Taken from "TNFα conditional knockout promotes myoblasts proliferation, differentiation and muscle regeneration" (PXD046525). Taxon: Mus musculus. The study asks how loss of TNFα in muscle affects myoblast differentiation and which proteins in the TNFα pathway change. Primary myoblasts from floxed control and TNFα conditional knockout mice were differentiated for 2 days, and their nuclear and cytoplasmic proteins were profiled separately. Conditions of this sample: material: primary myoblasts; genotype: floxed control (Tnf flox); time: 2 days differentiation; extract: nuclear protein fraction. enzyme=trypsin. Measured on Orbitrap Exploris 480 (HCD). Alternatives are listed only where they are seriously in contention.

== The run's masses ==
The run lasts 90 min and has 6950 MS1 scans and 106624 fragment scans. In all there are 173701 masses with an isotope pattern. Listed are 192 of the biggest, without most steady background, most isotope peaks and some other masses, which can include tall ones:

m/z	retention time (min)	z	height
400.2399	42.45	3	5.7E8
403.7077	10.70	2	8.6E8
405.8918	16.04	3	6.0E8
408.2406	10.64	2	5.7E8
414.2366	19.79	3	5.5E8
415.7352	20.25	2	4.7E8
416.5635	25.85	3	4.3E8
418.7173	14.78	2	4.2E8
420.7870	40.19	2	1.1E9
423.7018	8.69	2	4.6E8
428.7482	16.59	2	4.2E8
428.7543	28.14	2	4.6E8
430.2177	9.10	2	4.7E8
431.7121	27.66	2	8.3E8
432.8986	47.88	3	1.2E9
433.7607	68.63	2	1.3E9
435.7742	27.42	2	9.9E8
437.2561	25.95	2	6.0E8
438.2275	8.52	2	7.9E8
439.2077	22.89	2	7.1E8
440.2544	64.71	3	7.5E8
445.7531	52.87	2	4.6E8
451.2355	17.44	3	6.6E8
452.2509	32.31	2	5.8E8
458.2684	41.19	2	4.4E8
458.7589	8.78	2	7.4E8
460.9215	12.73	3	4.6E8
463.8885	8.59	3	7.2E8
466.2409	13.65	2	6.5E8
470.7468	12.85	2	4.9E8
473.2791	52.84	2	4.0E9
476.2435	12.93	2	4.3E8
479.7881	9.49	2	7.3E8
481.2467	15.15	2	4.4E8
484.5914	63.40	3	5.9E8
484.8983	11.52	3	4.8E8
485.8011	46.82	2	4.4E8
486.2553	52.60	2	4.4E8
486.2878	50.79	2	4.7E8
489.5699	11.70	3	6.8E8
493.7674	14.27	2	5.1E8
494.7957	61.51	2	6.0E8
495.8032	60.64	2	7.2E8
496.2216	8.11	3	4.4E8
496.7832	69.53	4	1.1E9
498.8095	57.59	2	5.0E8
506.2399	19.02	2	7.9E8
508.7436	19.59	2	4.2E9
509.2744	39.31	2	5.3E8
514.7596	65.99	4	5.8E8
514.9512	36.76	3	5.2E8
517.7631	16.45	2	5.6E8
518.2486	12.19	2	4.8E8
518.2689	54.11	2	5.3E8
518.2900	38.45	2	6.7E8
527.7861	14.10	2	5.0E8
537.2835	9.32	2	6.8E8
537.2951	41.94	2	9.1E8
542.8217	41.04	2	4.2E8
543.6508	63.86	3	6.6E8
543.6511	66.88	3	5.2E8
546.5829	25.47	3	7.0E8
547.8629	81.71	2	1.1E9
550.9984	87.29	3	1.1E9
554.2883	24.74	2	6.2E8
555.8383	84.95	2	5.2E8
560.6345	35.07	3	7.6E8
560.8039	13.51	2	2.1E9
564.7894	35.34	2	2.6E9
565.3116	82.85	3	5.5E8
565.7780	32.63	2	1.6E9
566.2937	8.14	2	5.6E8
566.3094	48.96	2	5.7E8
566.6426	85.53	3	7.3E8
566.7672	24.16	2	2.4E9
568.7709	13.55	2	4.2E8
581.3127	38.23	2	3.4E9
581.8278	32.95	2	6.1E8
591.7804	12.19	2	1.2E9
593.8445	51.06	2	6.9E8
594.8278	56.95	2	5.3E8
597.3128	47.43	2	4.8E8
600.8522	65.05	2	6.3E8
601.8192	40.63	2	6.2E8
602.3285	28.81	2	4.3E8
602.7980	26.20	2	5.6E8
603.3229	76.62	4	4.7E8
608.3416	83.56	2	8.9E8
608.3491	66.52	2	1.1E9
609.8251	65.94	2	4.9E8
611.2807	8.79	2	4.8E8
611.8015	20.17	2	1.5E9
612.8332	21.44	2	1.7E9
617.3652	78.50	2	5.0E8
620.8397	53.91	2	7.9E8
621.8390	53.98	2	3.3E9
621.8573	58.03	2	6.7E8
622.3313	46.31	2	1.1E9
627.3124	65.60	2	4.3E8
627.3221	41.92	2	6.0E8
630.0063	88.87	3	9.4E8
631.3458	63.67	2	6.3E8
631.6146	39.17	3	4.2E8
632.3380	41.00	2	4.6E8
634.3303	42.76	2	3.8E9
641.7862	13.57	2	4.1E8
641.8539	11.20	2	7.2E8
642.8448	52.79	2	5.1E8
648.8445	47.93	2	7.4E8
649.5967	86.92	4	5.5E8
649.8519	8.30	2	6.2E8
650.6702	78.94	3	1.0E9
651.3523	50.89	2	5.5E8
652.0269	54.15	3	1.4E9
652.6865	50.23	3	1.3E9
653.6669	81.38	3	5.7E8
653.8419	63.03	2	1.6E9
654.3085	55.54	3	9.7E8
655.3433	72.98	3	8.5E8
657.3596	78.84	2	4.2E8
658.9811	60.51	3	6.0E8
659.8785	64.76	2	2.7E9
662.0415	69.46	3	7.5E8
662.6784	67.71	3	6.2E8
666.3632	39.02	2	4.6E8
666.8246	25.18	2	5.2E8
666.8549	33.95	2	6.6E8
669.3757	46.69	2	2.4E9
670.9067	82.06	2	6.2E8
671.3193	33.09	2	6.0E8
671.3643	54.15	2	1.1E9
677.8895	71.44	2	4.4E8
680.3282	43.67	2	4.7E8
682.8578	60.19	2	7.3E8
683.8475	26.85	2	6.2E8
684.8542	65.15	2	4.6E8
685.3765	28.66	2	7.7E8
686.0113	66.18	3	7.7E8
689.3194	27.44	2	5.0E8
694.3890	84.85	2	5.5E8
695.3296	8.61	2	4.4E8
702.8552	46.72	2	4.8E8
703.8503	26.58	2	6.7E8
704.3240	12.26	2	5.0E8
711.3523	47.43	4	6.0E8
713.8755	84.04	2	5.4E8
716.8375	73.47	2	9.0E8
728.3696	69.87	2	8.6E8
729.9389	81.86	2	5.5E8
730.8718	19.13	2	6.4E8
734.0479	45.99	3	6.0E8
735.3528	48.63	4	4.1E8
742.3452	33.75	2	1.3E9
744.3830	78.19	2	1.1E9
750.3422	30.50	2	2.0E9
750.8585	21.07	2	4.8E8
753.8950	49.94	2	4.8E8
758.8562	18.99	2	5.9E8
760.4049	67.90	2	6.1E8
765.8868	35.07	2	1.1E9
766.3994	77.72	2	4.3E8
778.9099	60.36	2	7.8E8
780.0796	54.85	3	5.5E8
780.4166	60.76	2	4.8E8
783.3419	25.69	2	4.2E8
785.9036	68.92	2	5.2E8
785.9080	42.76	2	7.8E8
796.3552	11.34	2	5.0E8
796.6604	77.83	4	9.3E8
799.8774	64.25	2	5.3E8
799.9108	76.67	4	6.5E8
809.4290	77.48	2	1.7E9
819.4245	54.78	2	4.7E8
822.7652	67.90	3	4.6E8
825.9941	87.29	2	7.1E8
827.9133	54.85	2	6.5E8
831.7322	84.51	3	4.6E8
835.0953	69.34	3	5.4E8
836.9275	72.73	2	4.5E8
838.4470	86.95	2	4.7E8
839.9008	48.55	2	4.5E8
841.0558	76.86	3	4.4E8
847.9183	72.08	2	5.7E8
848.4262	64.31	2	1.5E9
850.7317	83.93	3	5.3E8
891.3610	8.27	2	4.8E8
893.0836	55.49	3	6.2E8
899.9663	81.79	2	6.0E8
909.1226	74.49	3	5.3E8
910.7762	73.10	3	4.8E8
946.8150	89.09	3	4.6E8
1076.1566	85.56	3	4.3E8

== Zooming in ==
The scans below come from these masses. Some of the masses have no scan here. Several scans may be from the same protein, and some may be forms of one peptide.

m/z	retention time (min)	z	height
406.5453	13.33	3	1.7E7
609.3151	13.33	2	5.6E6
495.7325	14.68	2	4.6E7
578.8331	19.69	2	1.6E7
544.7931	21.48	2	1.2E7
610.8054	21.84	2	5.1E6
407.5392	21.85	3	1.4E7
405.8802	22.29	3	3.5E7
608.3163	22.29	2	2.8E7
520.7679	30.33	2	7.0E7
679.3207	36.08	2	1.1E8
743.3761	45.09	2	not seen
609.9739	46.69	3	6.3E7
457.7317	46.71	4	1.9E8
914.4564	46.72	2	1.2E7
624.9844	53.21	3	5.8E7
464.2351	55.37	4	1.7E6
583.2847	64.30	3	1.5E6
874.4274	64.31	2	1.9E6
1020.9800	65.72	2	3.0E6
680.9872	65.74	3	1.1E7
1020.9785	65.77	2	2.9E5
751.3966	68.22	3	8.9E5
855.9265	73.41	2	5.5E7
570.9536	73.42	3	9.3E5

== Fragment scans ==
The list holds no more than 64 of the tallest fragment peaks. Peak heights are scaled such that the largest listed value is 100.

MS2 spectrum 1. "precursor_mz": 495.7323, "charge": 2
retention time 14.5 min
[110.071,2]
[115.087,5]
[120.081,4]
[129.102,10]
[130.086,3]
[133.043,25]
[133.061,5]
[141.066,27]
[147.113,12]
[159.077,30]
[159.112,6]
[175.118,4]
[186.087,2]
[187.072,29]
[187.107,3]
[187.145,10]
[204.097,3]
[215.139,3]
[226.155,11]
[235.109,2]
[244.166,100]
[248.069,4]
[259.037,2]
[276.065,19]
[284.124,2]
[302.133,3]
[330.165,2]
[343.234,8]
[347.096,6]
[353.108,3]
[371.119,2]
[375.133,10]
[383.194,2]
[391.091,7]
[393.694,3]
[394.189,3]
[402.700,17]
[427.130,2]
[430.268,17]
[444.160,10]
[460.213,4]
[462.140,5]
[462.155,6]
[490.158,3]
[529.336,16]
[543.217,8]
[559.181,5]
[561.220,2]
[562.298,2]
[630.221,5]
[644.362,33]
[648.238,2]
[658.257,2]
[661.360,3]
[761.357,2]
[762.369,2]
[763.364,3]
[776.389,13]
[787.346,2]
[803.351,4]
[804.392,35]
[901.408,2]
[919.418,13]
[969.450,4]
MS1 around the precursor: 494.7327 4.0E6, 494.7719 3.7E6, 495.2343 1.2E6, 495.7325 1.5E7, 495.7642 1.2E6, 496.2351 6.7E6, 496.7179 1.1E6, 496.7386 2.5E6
Best candidate: ADC[+57.0215]DVSVPK (prob. 99%)
From: AHNAK nucleoprotein (Ahnak, E9Q616)
Fragment assignments: 147.113 y1 +K, 244.166 y2 +P, 343.234 y3 +V, 430.268 y4 +S, 529.336 y5 +V, 644.362 y6 +D, 804.392 y7 +C[+57.0215], 402.700 y7^2, 919.418 y8 +D, 460.213 y8^2, 187.072 b2 +AD, 129.102 y1-H2O, 130.086 y1-NH3, 226.155 y2-H2O, 393.694 y7-H2O^2, 394.189 y7-NH3^2, 901.408 y8-H2O, 630.221 b6-H2O, 159.077 a2, 159.112 internal VS-CO, 187.107 internal VS, 248.069 internal DC[+57.0215]-CO, 276.065 internal DC[+57.0215], 284.124 internal DVS-H2O, 302.133 internal DVS, 375.133 internal C[+57.0215]DV, 391.091 internal DC[+57.0215]D, 490.158 internal DC[+57.0215]DV, 133.043 Imm-C(cam)

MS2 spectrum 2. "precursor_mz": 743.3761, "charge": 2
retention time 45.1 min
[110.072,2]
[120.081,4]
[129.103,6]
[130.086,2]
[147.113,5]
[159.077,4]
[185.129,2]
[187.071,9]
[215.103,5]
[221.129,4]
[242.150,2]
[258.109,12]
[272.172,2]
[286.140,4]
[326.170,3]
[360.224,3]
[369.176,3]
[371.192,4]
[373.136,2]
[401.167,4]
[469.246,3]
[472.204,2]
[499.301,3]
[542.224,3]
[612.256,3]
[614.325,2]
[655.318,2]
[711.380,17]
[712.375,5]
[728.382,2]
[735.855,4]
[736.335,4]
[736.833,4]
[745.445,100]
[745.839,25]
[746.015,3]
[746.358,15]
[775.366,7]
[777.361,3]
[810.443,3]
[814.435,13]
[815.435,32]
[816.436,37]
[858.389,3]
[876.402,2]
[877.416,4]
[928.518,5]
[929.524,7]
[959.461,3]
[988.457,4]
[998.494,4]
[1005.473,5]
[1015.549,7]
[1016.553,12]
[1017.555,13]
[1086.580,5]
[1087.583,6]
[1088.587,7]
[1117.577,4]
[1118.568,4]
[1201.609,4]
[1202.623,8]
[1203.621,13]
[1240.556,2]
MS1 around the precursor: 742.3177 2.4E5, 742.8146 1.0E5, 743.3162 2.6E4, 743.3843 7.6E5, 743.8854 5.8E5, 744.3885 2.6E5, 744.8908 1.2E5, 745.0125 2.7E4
Best candidate: ADVDASLPEVEGGVK (prob. 90%)
From: AHNAK nucleoprotein (Ahnak, E9Q616)
Fragment assignments: 147.113 y1 +K, 360.224 y4 +GGV, 814.435 y8, 187.071 b2 +AD, 286.140 b3 +V, 401.167 b4 +D, 472.204 b5 +A, 129.103 y1-H2O, 130.086 y1-NH3, 159.077 a2

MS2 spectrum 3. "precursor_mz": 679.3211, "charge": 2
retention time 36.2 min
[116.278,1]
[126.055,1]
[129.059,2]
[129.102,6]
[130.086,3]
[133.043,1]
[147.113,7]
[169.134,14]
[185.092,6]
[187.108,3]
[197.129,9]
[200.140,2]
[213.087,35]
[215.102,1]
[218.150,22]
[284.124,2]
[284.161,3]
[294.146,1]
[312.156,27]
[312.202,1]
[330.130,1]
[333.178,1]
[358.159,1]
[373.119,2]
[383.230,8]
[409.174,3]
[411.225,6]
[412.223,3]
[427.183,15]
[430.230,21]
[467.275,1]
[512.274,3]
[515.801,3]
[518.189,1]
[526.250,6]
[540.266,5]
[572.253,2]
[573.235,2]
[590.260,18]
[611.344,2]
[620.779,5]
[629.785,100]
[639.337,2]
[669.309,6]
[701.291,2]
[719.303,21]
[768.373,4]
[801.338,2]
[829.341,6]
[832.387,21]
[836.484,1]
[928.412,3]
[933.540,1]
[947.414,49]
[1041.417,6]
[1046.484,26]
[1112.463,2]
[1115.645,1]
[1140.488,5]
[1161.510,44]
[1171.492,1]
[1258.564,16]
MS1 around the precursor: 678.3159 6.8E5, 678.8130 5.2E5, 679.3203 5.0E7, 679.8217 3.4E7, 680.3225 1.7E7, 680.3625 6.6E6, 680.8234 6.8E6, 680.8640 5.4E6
Best candidate: VPDVDLEC[+57.0215]PDAK (prob. 99%)
From: AHNAK nucleoprotein (Ahnak, E9Q616)
Fragment assignments: 147.113 y1 +K, 218.150 y2 +A, 333.178 y3 +D, 430.230 y4 +P, 590.260 y5 +C[+57.0215], 719.303 y6 +E, 832.387 y7 +L, 947.414 y8 +D, 1046.484 y9 +V, 1161.510 y10 +D, 1258.564 y11 +P, 629.785 y11^2, 197.129 b2 +VP, 312.156 b3 +D, 411.225 b4 +V, 526.250 b5 +D, 639.337 b6 +L, 768.373 b7 +E, 928.412 b8 +C[+57.0215], 1140.488 b10 +PD, 129.102 y1-H2O, 130.086 y1-NH3, 200.140 y2-H2O, 412.223 y4-H2O, 572.253 y5-H2O, 573.235 y5-NH3, 701.291 y6-H2O, 620.779 y11-H2O^2, 294.146 b3-H2O, 169.134 a2, 284.161 a3, 383.230 a4, 611.344 a6, 185.092 internal PD-CO, 187.108 internal DV-CO, 213.087 internal PD, 215.102 internal DV, 284.124 internal PDA, 330.130 internal DVD, 358.159 internal DLE, 373.119 internal C[+57.0215]PD, 427.183 internal PDVD, 518.189 internal DLEC[+57.0215], 540.266 internal PDVDL, 669.309 internal PDVDLE, 133.043 Imm-C(cam)

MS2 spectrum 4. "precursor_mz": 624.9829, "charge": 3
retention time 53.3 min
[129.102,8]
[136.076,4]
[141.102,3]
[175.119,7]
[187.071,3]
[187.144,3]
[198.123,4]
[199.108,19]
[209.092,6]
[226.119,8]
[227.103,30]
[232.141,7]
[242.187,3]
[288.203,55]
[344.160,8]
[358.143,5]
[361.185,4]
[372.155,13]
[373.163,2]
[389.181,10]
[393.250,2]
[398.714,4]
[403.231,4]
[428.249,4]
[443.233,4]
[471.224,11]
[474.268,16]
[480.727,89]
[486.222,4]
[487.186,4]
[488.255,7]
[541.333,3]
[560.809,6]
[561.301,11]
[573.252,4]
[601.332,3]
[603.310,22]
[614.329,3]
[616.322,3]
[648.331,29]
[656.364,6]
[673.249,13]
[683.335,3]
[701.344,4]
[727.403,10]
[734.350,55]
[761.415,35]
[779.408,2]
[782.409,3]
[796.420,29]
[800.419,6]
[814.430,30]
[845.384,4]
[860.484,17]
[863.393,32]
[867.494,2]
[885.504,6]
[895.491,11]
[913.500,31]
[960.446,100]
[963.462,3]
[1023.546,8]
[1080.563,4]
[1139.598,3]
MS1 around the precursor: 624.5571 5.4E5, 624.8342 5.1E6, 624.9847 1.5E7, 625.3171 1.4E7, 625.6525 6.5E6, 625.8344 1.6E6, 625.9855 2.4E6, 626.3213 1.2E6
Best candidate: LKGEIDASVPEMEADLR (prob. 99%)
From: AHNAK nucleoprotein (Ahnak, E9Q616)
Fragment assignments: 175.119 y1 +R, 288.203 y2 +L, 403.231 y3 +D, 474.268 y4 +A, 603.310 y5 +E, 734.350 y6 +M, 863.393 y7 +E, 960.446 y8 +P, 480.727 y8^2, 242.187 b2 +LK, 428.249 b4 +GE, 541.333 b5 +I, 656.364 b6 +D, 727.403 b7 +A, 814.430 b8 +S, 913.500 b9 +V, 1139.598 b11 +PE, 845.384 y7-H2O, 141.102 b3-H2O^2, 796.420 b8-H2O, 398.714 b8-H2O^2, 895.491 b9-H2O, 561.301 b11-H2O^2, 885.504 a9, 187.071 internal GE, 199.108 internal PE-CO, 209.092 internal PE-H2O, 227.103 internal PE, 358.143 internal PEM, 487.186 internal PEME, 673.249 internal PEMEAD

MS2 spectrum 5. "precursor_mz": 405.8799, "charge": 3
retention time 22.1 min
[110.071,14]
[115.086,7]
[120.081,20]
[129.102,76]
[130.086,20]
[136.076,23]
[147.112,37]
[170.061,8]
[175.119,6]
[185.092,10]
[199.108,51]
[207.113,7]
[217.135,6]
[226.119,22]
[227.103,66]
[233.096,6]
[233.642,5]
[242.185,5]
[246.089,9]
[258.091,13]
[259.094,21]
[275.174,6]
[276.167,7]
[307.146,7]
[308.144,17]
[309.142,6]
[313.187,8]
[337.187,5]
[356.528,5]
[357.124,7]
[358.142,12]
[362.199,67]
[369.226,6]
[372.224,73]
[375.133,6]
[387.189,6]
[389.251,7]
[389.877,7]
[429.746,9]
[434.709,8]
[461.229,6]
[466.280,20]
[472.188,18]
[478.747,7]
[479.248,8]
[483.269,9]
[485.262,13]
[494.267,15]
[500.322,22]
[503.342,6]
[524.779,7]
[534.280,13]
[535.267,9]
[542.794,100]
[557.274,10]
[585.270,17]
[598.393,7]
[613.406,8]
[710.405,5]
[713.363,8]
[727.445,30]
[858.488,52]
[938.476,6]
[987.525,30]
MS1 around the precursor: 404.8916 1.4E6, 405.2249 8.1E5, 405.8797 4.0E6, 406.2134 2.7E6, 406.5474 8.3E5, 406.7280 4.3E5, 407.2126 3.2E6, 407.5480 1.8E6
Best candidate: MPEMNIKPQK (prob. 99%)
From: AHNAK nucleoprotein (Ahnak, E9Q616)
Fragment assignments: 147.112 y1 +K, 275.174 y2 +Q, 372.224 y3 +P, 500.322 y4 +K, 613.406 y5 +I, 727.445 y6 +N, 858.488 y7 +M, 429.746 y7^2, 987.525 y8 +E, 494.267 y8^2, 542.794 y9^2 +P, 362.199 y9^3, 358.142 b3 +MPE, 535.267 b9^2, 129.102 y1-H2O, 130.086 y1-NH3, 485.262 y8-H2O^2, 534.280 y9-NH3^2, 357.124 internal EMN-H2O, 375.133 internal EMN, 472.188 internal PEMN, 585.270 internal PEMNI, 713.363 internal PEMNIK

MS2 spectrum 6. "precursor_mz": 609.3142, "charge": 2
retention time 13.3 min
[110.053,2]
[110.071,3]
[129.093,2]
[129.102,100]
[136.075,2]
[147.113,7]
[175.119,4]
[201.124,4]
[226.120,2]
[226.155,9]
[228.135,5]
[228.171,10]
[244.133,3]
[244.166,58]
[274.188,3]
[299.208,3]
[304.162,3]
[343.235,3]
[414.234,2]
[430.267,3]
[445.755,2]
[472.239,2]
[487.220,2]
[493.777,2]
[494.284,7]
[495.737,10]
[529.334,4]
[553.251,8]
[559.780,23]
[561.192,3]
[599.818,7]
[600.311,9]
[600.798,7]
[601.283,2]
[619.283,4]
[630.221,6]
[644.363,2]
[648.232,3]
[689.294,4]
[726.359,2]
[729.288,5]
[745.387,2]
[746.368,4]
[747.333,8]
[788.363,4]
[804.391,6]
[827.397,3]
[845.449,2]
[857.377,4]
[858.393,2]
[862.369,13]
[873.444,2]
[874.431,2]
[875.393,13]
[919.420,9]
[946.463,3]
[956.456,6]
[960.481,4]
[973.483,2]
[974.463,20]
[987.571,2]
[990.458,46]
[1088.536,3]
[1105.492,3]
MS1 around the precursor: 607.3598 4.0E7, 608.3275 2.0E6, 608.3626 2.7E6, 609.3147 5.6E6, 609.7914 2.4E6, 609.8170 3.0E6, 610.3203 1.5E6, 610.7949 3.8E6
Compared with scan 1, the neutral mass is about 227.16 Da heavier. Shared peaks include that scan's y1, y2, y3, y4, y5, y6, y7 and y8. Moved by the same mass: that scan's b2 to 414.234 (b4 here).
Best candidate: VKADC[+57.0215]DVSVPK (prob. 99%)
From: AHNAK nucleoprotein (Ahnak, E9Q616)
Fragment assignments: 147.113 y1 +K, 244.166 y2 +P, 343.235 y3 +V, 430.267 y4 +S, 529.334 y5 +V, 644.363 y6 +D, 804.391 y7 +C[+57.0215], 919.420 y8 +D, 990.458 y9 +A, 495.737 y9^2, 559.780 y10^2 +K, 228.171 b2 +VK, 299.208 b3 +A, 414.234 b4 +D, 689.294 b6 +C[+57.0215]D, 788.363 b7 +V, 875.393 b8 +S, 974.463 b9 +V, 129.102 y1-H2O, 226.155 y2-H2O, 487.220 y9-NH3^2, 857.377 b8-H2O, 956.456 b9-H2O, 946.463 a9, 600.311 parent-H2O^2, 600.798 parent-NH3^2

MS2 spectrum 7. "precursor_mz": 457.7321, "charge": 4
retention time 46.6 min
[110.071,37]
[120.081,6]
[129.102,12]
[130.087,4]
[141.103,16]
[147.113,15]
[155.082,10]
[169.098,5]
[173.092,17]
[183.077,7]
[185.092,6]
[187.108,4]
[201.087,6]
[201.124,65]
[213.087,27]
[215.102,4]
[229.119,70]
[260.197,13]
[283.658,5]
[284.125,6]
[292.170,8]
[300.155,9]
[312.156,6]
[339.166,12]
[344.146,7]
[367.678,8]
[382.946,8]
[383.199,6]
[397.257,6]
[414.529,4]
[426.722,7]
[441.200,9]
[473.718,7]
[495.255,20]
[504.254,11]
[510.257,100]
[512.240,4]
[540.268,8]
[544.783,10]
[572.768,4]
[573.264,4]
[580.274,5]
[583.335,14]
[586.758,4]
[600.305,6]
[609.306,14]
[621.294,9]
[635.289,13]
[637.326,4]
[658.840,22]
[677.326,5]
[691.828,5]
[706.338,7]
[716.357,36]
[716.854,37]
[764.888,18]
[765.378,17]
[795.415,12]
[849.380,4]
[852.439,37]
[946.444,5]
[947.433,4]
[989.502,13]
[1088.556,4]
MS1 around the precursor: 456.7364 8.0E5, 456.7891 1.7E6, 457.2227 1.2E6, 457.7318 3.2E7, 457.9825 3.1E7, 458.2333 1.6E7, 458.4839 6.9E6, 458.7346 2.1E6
Best candidate: VEAPDVEVHGPDWHLK (prob. 99%)
From: AHNAK nucleoprotein (Ahnak, E9Q616)
Fragment assignments: 147.113 y1 +K, 260.197 y2 +L, 397.257 y3 +H, 583.335 y4 +W, 292.170 y4^2, 795.415 y6 +PD, 852.439 y7 +G, 426.722 y7^2, 989.502 y8 +H, 495.255 y8^2, 1088.556 y9 +V, 544.783 y9^2, 609.306 y10^2 +E, 658.840 y11^2 +V, 716.357 y12^2 +D, 764.888 y13^2 +P, 510.257 y13^3, 382.946 y13^4, 229.119 b2 +VE, 300.155 b3 +A, 512.240 b5 +PD, 129.102 y1-H2O, 130.087 y1-NH3, 283.658 y4-NH3^2, 600.305 y10-H2O^2, 201.124 a2, 141.103 internal AP-CO, 155.082 internal GP, 169.098 internal AP, 173.092 internal EA-CO, 183.077 internal EA-H2O, 185.092 internal PD-CO, 187.108 internal DV-CO, 201.087 internal EA, 213.087 internal PD, 215.102 internal DV, 284.125 internal APD, 312.156 internal PDV, 344.146 internal DVE, 441.200 internal PDVE, 540.268 internal PDVEV, 677.326 internal PDVEVH, 110.071 Imm-H, 383.199 y13^4 M+1, 716.854 y12^2 M+1

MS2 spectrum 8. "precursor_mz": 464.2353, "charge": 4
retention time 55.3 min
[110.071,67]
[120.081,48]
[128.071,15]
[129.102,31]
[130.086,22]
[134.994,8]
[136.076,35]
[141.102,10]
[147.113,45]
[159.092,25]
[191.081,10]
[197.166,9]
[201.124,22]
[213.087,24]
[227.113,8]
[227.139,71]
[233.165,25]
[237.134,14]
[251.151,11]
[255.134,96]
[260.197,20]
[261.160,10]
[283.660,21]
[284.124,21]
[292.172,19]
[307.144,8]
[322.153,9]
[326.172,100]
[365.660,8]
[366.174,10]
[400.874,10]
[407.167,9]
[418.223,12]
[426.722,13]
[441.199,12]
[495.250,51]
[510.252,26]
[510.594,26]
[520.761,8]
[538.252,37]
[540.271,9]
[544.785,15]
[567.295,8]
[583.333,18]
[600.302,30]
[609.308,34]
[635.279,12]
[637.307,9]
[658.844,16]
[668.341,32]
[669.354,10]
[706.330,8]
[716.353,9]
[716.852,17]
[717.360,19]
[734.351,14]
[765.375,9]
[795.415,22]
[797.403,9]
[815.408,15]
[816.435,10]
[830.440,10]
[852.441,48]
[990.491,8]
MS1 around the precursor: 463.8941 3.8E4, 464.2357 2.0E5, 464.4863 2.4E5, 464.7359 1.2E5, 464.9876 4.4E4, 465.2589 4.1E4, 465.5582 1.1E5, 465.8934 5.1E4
Against scan 7, this peptide measures about 26.01 Da heavier. Shared peaks include that scan's y7, y7^2, y8^2, y9^2, y10^2, y11^2, y12^2 and y13^3. Shifted by that mass: that scan's b2 to 255.134, b3 to 326.172, b5 to 538.252.
Best candidate: [+26.0157]-VEAPDVEVHGPDWHLK (prob. 85%)
From: AHNAK nucleoprotein (Ahnak, E9Q616)
Fragment assignments: 147.113 y1 +K, 260.197 y2 +L, 583.333 y4 +WH, 292.172 y4^2, 795.415 y6 +PD, 852.441 y7 +G, 426.722 y7^2, 495.250 y8^2 +H, 544.785 y9^2 +V, 609.308 y10^2 +E, 658.844 y11^2 +V, 716.353 y12^2 +D, 510.252 y13^3 +P, 255.134 b2 +[+26.0157]-VE, 326.172 b3 +A, 538.252 b5 +PD, 129.102 y1-H2O, 130.086 y1-NH3, 283.660 y4-NH3^2, 600.302 y10-H2O^2, 227.139 a2, 213.087 internal PD, 237.134 internal VH, 251.151 internal HL, 284.124 internal APD, 366.174 internal EVH, 407.167 internal HGPD, 441.199 internal PDVE, 110.071 Imm-H, 159.092 Imm-W

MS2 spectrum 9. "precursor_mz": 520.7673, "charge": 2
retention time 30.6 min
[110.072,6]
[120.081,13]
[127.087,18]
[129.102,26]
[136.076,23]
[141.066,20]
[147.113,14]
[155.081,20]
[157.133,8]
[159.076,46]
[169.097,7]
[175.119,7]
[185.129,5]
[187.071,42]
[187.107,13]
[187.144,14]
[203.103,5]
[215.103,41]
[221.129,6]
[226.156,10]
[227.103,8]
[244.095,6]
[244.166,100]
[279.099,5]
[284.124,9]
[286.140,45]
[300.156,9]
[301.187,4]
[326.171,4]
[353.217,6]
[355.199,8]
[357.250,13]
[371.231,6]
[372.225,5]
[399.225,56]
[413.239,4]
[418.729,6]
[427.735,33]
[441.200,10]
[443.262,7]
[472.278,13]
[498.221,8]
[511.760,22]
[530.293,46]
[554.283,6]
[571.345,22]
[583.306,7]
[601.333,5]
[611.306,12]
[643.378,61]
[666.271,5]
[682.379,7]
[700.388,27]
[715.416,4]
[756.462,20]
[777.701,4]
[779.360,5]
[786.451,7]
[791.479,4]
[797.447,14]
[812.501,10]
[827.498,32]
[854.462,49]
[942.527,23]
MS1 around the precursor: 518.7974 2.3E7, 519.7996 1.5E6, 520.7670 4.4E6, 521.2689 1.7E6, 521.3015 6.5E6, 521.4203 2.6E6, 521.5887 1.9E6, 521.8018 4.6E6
Best candidate: GEGPEVDIPK (prob. 99%)
From: AHNAK nucleoprotein (Ahnak, E9Q616)
Fragment assignments: 147.113 y1 +K, 244.166 y2 +P, 357.250 y3 +I, 472.278 y4 +D, 571.345 y5 +V, 700.388 y6 +E, 797.447 y7 +P, 399.225 y7^2, 854.462 y8 +G, 427.735 y8^2, 187.071 b2 +GE, 244.095 b3 +G, 129.102 y1-H2O, 226.156 y2-H2O, 682.379 y6-H2O, 418.729 y8-H2O^2, 666.271 b7-H2O, 779.360 b8-H2O, 159.076 a2, 511.760 parent-H2O^2, 127.087 internal GP-CO, 155.081 internal GP, 227.103 internal PE, 284.124 internal EGP, 326.171 internal PEV, 441.200 internal PEVD, 554.283 internal PEVDI
Likely interfering peptide: VDALLSAQPK/2 at m/z 521.30, with 215.103 b2, 286.140 b3, 372.225 y3, 443.262 y4, 530.293 y5, 643.378 y6, 756.462 y7, 827.498 y8, 942.527 y9

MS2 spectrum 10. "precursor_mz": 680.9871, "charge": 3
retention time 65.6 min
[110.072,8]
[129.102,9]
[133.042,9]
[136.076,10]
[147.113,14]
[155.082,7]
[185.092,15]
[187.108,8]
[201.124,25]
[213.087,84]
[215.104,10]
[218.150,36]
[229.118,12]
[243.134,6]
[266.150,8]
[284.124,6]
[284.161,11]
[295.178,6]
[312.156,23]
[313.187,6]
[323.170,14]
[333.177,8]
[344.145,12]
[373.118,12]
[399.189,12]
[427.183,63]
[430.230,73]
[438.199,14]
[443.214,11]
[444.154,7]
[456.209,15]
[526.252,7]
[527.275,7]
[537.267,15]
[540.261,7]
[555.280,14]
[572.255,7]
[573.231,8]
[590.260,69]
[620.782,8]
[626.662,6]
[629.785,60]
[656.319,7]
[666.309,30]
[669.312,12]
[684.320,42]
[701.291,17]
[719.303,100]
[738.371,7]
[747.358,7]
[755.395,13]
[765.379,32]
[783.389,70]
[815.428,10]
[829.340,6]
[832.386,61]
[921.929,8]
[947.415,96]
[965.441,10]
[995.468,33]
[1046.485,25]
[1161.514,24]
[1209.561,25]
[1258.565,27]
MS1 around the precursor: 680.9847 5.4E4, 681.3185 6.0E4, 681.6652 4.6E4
Against scan 3, the neutral mass is about 683.31 Da heavier. The peaks in common include scan 3's y5, y6, y7, y8, y9, y10, y11 and y11^2. Moved by the same mass: that scan's b3 to 995.468 (b10 here), b5 to 1209.561 (b12 here).
Best candidate: GPSVDVEVPDVDLEC[+57.0215]PDAK (prob. 99%)
From: AHNAK nucleoprotein (Ahnak, E9Q616)
Fragment assignments: 147.113 y1 +K, 218.150 y2 +A, 333.177 y3 +D, 430.230 y4 +P, 590.260 y5 +C[+57.0215], 719.303 y6 +E, 832.386 y7 +L, 947.415 y8 +D, 1046.485 y9 +V, 1161.514 y10 +D, 1258.565 y11 +P, 629.785 y11^2, 155.082 b2 +GP, 456.209 b5 +SVD, 555.280 b6 +V, 684.320 b7 +E, 783.389 b8 +V, 995.468 b10 +PD, 1209.561 b12 +VD, 129.102 y1-H2O, 201.124 y2-NH3, 572.255 y5-H2O, 573.231 y5-NH3, 701.291 y6-H2O, 620.782 y11-H2O^2, 323.170 b4-H2O, 438.199 b5-H2O, 537.267 b6-H2O, 666.309 b7-H2O, 765.379 b8-H2O, 755.395 a8, 185.092 internal PS, 187.108 internal SV, 213.087 internal PD, 215.104 internal VD, 229.118 internal VE, 243.134 internal LE, 266.150 internal PSV-H2O, 284.124 internal PDA, 284.161 internal PSV, 312.156 internal VPD, 344.145 internal DVE, 373.118 internal C[+57.0215]PD, 399.189 internal PSVD, 427.183 internal PDVD, 443.214 internal VDVE, 444.154 internal C[+57.0215]PDA, 669.312 internal PDVDLE, 133.042 Imm-C(cam)

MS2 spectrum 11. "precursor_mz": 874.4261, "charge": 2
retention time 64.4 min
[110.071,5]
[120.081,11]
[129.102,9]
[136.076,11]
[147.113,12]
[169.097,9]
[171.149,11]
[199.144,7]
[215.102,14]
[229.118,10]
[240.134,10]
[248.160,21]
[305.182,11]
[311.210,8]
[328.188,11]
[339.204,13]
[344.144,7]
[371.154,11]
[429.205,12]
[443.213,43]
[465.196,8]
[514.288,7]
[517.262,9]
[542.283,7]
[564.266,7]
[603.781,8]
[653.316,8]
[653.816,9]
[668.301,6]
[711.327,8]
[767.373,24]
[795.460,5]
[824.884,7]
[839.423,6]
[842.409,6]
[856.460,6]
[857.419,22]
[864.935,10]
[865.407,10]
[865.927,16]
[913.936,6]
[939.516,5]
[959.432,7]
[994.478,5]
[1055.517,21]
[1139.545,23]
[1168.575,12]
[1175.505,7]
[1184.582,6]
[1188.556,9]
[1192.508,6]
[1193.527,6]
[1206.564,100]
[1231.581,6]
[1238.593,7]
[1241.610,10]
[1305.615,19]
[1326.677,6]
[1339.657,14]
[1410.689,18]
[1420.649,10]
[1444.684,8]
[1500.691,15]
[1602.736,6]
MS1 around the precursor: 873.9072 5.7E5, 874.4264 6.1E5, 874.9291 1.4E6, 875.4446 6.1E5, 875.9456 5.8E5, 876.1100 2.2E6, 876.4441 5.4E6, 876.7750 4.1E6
Best candidate: VDIDVPDVNIEGPDTK + a sodium ion in place of a proton (+21.982 Da) (site open) (prob. 90%)
From: AHNAK nucleoprotein (Ahnak, E9Q616)
Fragment assignments: 147.113 y1 +K, 248.160 y2 +T, 517.262 y5 +GPD, 994.478 y9, 1206.564 y11 +PD, 603.781 y11^2, 1305.615 y12 +V, 653.316 y12^2, 1420.649 y13 +D, 767.373 y14^2 +I, 824.884 y15^2 +D, 215.102 b2 +VD, 328.188 b3 +I, 443.213 b4 +D, 542.283 b5 +V, 1231.581 b11, 1500.691 b14 +GPD, 129.102 y1-H2O, 1188.556 y11-H2O, 514.288 a5, 865.407 parent-H2O^2, 229.118 internal DI, 344.144 internal DID, 371.154 internal GPDT, 653.816 y12^2 M+1

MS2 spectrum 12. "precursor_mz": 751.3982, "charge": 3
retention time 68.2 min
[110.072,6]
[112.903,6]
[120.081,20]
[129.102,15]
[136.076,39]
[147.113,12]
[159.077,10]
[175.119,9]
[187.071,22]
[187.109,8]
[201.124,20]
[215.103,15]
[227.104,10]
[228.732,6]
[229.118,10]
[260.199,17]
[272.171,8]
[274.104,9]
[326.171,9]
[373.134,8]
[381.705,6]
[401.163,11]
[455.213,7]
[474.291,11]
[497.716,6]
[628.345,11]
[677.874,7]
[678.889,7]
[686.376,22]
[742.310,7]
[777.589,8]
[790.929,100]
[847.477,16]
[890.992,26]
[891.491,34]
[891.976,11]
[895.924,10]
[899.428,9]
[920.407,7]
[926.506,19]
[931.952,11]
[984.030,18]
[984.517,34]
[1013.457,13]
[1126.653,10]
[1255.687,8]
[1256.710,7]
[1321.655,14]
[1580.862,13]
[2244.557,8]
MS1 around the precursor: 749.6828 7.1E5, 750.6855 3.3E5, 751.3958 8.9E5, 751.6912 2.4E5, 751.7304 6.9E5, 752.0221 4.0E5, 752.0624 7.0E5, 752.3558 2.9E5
Relative to scan 2, this peptide measures about 766.44 Da heavier. The peaks in common include scan 2's b2, b4 and y1. Shifted by that mass: scan 2's y4 to 1126.653 (y11 here), y8 to 1580.862 (y15 here).
Best candidate: ADVDASLPEVEGGVKVPDVDIK (prob. 99%)
From: AHNAK nucleoprotein (Ahnak, E9Q616)
Fragment assignments: 147.113 y1 +K, 260.199 y2 +I, 474.291 y4 +VD, 686.376 y6 +PD, 1126.653 y11, 1255.687 y12 +E, 628.345 y12^2, 677.874 y13^2 +V, 1580.862 y15 +PE, 790.929 y15^2, 847.477 y16^2 +L, 890.992 y17^2 +S, 926.506 y18^2 +A, 984.030 y19^2 +D, 187.071 b2 +AD, 401.163 b4 +VD, 129.102 y1-H2O, 159.077 a2, 187.109 internal DV-CO, 201.124 internal SL, 215.103 internal DV, 227.104 internal PE, 229.118 internal EV, 274.104 internal DAS, 326.171 internal PEV, 455.213 internal PEVE, 891.491 y17^2 M+1

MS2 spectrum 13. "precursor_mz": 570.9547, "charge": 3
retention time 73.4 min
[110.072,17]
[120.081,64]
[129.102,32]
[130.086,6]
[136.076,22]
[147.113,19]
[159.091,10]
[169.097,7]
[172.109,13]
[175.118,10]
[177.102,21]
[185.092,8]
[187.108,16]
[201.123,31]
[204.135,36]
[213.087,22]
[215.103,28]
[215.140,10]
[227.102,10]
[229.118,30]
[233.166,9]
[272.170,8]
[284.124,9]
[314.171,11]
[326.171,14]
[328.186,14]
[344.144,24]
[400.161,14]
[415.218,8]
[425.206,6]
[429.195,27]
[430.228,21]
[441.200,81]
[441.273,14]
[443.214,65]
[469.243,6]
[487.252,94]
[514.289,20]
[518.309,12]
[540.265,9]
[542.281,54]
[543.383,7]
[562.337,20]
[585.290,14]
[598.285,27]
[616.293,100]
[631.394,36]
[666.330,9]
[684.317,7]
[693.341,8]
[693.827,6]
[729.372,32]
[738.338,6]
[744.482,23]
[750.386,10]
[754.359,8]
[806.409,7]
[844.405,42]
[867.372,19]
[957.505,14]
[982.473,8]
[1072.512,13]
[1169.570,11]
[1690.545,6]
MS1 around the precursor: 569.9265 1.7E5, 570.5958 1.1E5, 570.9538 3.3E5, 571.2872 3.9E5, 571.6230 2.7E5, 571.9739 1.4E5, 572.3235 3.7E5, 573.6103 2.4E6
Best candidate: VDIDVPDLDIEGPEGK (prob. 99%)
From: AHNAK nucleoprotein (Ahnak, E9Q616)
Fragment assignments: 147.113 y1 +K, 204.135 y2 +G, 430.228 y4 +PE, 487.252 y5 +G, 616.293 y6 +E, 729.372 y7 +I, 844.405 y8 +D, 1072.512 y10 +DL, 1169.570 y11 +P, 585.290 y11^2, 215.103 b2 +VD, 328.186 b3 +I, 443.214 b4 +D, 542.281 b5 +V, 754.359 b7 +PD, 982.473 b9 +LD, 129.102 y1-H2O, 130.086 y1-NH3, 469.243 y5-H2O, 598.285 y6-H2O, 425.206 b4-H2O, 187.108 a2, 415.218 a4, 514.289 a5, 185.092 internal PD-CO, 201.123 internal DI-CO, 213.087 internal PD, 227.102 internal PE, 229.118 internal DI, 284.124 internal EGP, 326.171 internal PDL, 344.144 internal DID, 441.200 internal PDLD

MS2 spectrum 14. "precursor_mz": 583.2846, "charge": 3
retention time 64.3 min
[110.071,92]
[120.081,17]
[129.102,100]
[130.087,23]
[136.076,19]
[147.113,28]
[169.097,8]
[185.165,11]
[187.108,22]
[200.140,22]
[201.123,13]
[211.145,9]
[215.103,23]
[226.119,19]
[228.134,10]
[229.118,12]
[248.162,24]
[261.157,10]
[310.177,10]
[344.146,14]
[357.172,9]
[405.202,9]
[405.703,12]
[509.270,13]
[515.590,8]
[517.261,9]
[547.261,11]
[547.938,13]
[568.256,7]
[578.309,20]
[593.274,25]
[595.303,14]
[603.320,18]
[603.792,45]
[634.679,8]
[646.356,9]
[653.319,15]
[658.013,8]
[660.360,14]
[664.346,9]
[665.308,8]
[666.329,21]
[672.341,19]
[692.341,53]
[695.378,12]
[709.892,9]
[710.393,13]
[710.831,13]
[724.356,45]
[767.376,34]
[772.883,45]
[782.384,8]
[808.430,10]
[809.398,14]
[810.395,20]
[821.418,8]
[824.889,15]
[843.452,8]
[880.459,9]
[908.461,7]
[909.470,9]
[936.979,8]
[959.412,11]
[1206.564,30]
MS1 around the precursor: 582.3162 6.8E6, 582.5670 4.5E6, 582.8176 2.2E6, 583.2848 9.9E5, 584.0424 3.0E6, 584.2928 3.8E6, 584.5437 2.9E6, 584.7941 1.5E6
The same neutral mass as scan 11, in a different charge state and at about the same time. The peaks in common include scan 11's y1, y2, y5, y11, y11^2, y12^2, y14^2 and y15^2.
Best candidate: VDIDVPDVNIEGPDTK + a sodium ion in place of a proton (+21.982 Da) (site open) (prob. 90%)
From: AHNAK nucleoprotein (Ahnak, E9Q616)
Fragment assignments: 147.113 y1 +K, 248.162 y2 +T, 517.261 y5 +GPD, 1206.564 y11, 603.792 y11^2, 653.319 y12^2 +V, 710.831 y13^2 +D, 767.376 y14^2 +I, 824.889 y15^2 +D, 215.103 b2 +VD, 129.102 y1-H2O, 130.087 y1-NH3, 310.177 b3-H2O, 187.108 a2, 344.146 internal DID

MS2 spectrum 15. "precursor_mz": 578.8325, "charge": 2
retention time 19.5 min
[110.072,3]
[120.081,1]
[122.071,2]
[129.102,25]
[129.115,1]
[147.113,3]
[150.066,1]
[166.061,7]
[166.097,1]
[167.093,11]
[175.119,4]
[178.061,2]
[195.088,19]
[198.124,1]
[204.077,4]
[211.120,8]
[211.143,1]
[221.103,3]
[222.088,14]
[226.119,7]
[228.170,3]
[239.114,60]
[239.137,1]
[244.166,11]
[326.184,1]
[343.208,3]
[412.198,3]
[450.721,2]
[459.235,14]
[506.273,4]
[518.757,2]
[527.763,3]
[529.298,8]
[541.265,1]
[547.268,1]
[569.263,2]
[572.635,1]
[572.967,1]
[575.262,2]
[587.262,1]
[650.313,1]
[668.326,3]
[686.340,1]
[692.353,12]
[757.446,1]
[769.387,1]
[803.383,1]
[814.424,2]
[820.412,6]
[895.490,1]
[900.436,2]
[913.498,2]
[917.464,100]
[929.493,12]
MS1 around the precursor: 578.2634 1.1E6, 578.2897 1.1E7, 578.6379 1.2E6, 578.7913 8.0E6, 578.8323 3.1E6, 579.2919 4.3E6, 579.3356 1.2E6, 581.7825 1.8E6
Best candidate: VKGDVDVTVPK (prob. 75%); else VKGDVDVSLPK (prob. 15%)
Another sequence also explains some of the peaks.
From: AHNAK nucleoprotein (Ahnak, E9Q616), if the peptide is right
Fragment assignments (top candidate): 147.113 y1 +K, 244.166 y2 +P, 757.446 y7, 929.493 y9 +GD, 529.298 y10^2 +K, 228.170 b2 +VK, 814.424 b8, 913.498 b9 +V, 129.102 y1-H2O, 211.143 b2-NH3, 895.490 b9-H2O
Likely interfering peptide: THPQWYPAR/2 at m/z 578.29, with 175.119 y1, 239.114 b2, 343.208 y3, 506.273 y4, 692.353 y5, 820.412 y6, 917.464 y7

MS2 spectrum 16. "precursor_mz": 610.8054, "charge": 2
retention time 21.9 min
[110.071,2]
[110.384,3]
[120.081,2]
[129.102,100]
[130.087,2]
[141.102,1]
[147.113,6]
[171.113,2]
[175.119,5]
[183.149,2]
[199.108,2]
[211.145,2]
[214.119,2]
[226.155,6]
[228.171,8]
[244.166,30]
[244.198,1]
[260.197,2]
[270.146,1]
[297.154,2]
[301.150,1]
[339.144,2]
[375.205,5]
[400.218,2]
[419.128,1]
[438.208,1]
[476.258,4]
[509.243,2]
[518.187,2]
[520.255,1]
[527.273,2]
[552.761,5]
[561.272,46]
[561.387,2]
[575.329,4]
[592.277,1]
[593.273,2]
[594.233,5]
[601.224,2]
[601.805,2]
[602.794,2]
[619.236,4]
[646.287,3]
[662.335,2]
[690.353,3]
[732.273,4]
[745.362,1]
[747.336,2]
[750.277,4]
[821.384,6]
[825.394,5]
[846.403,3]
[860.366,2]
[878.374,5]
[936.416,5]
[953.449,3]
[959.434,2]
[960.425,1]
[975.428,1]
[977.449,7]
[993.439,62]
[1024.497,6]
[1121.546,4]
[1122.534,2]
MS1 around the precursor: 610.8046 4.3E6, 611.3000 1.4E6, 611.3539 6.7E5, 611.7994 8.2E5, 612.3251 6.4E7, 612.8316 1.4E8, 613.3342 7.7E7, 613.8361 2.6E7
Best candidate: VKGDMDVTMPK (prob. 99%)
From: AHNAK nucleoprotein (Ahnak, E9Q616)
Fragment assignments: 147.113 y1 +K, 244.166 y2 +P, 375.205 y3 +M, 476.258 y4 +T, 575.329 y5 +V, 690.353 y6 +D, 821.384 y7 +M, 936.416 y8 +D, 993.439 y9 +G, 1121.546 y10 +K, 561.272 y10^2, 228.171 b2 +VK, 400.218 b4 +GD, 646.287 b6 +MD, 745.362 b7 +V, 846.403 b8 +T, 977.449 b9 +M, 129.102 y1-H2O, 130.087 y1-NH3, 226.155 y2-H2O, 975.428 y9-H2O, 552.761 y10-NH3^2, 211.145 b2-NH3, 959.434 b9-H2O, 960.425 b9-NH3, 601.805 parent-H2O^2, 301.150 internal KGD
Likely interfering peptide: TPAQYDASELK/2 at m/z 611.80, with 199.108 b2, 260.197 y2, 270.146 b3, 662.335 y6, 747.336 b7, 825.394 y7, 1024.497 y9

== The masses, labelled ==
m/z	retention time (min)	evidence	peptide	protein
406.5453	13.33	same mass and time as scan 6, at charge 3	VKADC[+57.0215]DVSVPK	Ahnak
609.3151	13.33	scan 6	VKADC[+57.0215]DVSVPK	Ahnak
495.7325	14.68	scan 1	ADC[+57.0215]DVSVPK	Ahnak
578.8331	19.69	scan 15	VKGDVDVTVPK (uncertain)	Ahnak, if the peptide is right
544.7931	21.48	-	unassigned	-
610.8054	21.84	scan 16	VKGDMDVTMPK	Ahnak
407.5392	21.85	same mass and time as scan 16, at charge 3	VKGDMDVTMPK	Ahnak
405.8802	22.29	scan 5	MPEMNIKPQK	Ahnak
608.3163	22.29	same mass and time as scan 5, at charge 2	MPEMNIKPQK	Ahnak
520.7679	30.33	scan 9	GEGPEVDIPK	Ahnak
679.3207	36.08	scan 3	VPDVDLEC[+57.0215]PDAK	Ahnak
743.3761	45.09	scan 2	ADVDASLPEVEGGVK	Ahnak
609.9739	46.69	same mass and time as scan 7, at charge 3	VEAPDVEVHGPDWHLK	Ahnak
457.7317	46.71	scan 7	VEAPDVEVHGPDWHLK	Ahnak
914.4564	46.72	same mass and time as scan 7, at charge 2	VEAPDVEVHGPDWHLK	Ahnak
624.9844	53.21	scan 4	LKGEIDASVPEMEADLR	Ahnak
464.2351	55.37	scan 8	[+26.0157]-VEAPDVEVHGPDWHLK	Ahnak
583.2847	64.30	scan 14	VDIDVPDVNIEGPDTK with a sodium ion in place of a proton (+21.982 Da) (unlocalised)	Ahnak
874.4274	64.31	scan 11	VDIDVPDVNIEGPDTK plus a sodium ion in place of a proton (+21.982 Da), site not determined	Ahnak
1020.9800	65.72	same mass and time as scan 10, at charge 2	GPSVDVEVPDVDLEC[+57.0215]PDAK	Ahnak
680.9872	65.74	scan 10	GPSVDVEVPDVDLEC[+57.0215]PDAK	Ahnak
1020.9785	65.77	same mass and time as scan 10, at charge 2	GPSVDVEVPDVDLEC[+57.0215]PDAK	Ahnak
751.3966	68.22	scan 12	ADVDASLPEVEGGVKVPDVDIK	Ahnak
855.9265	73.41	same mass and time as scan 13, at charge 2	VDIDVPDLDIEGPEGK	Ahnak
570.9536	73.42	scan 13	VDIDVPDLDIEGPEGK	Ahnak

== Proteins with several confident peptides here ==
- Scans 1, 2, 3, 4, 5, 6, 7, 8, 9, 10, 11, 12, 13, 14 and 16: 13 peptides of AHNAK nucleoprotein (Ahnak, E9Q616). These scans cover residues 1462-1483, 1520-1529, 1539-1554, 1562-1571, 1586-1596, 1613-1628, 1779-1789, 1860-1875, 1907-1923, 1938-1949 and 1998-2016 of its 5656 residues. Scan 15 may belong here too.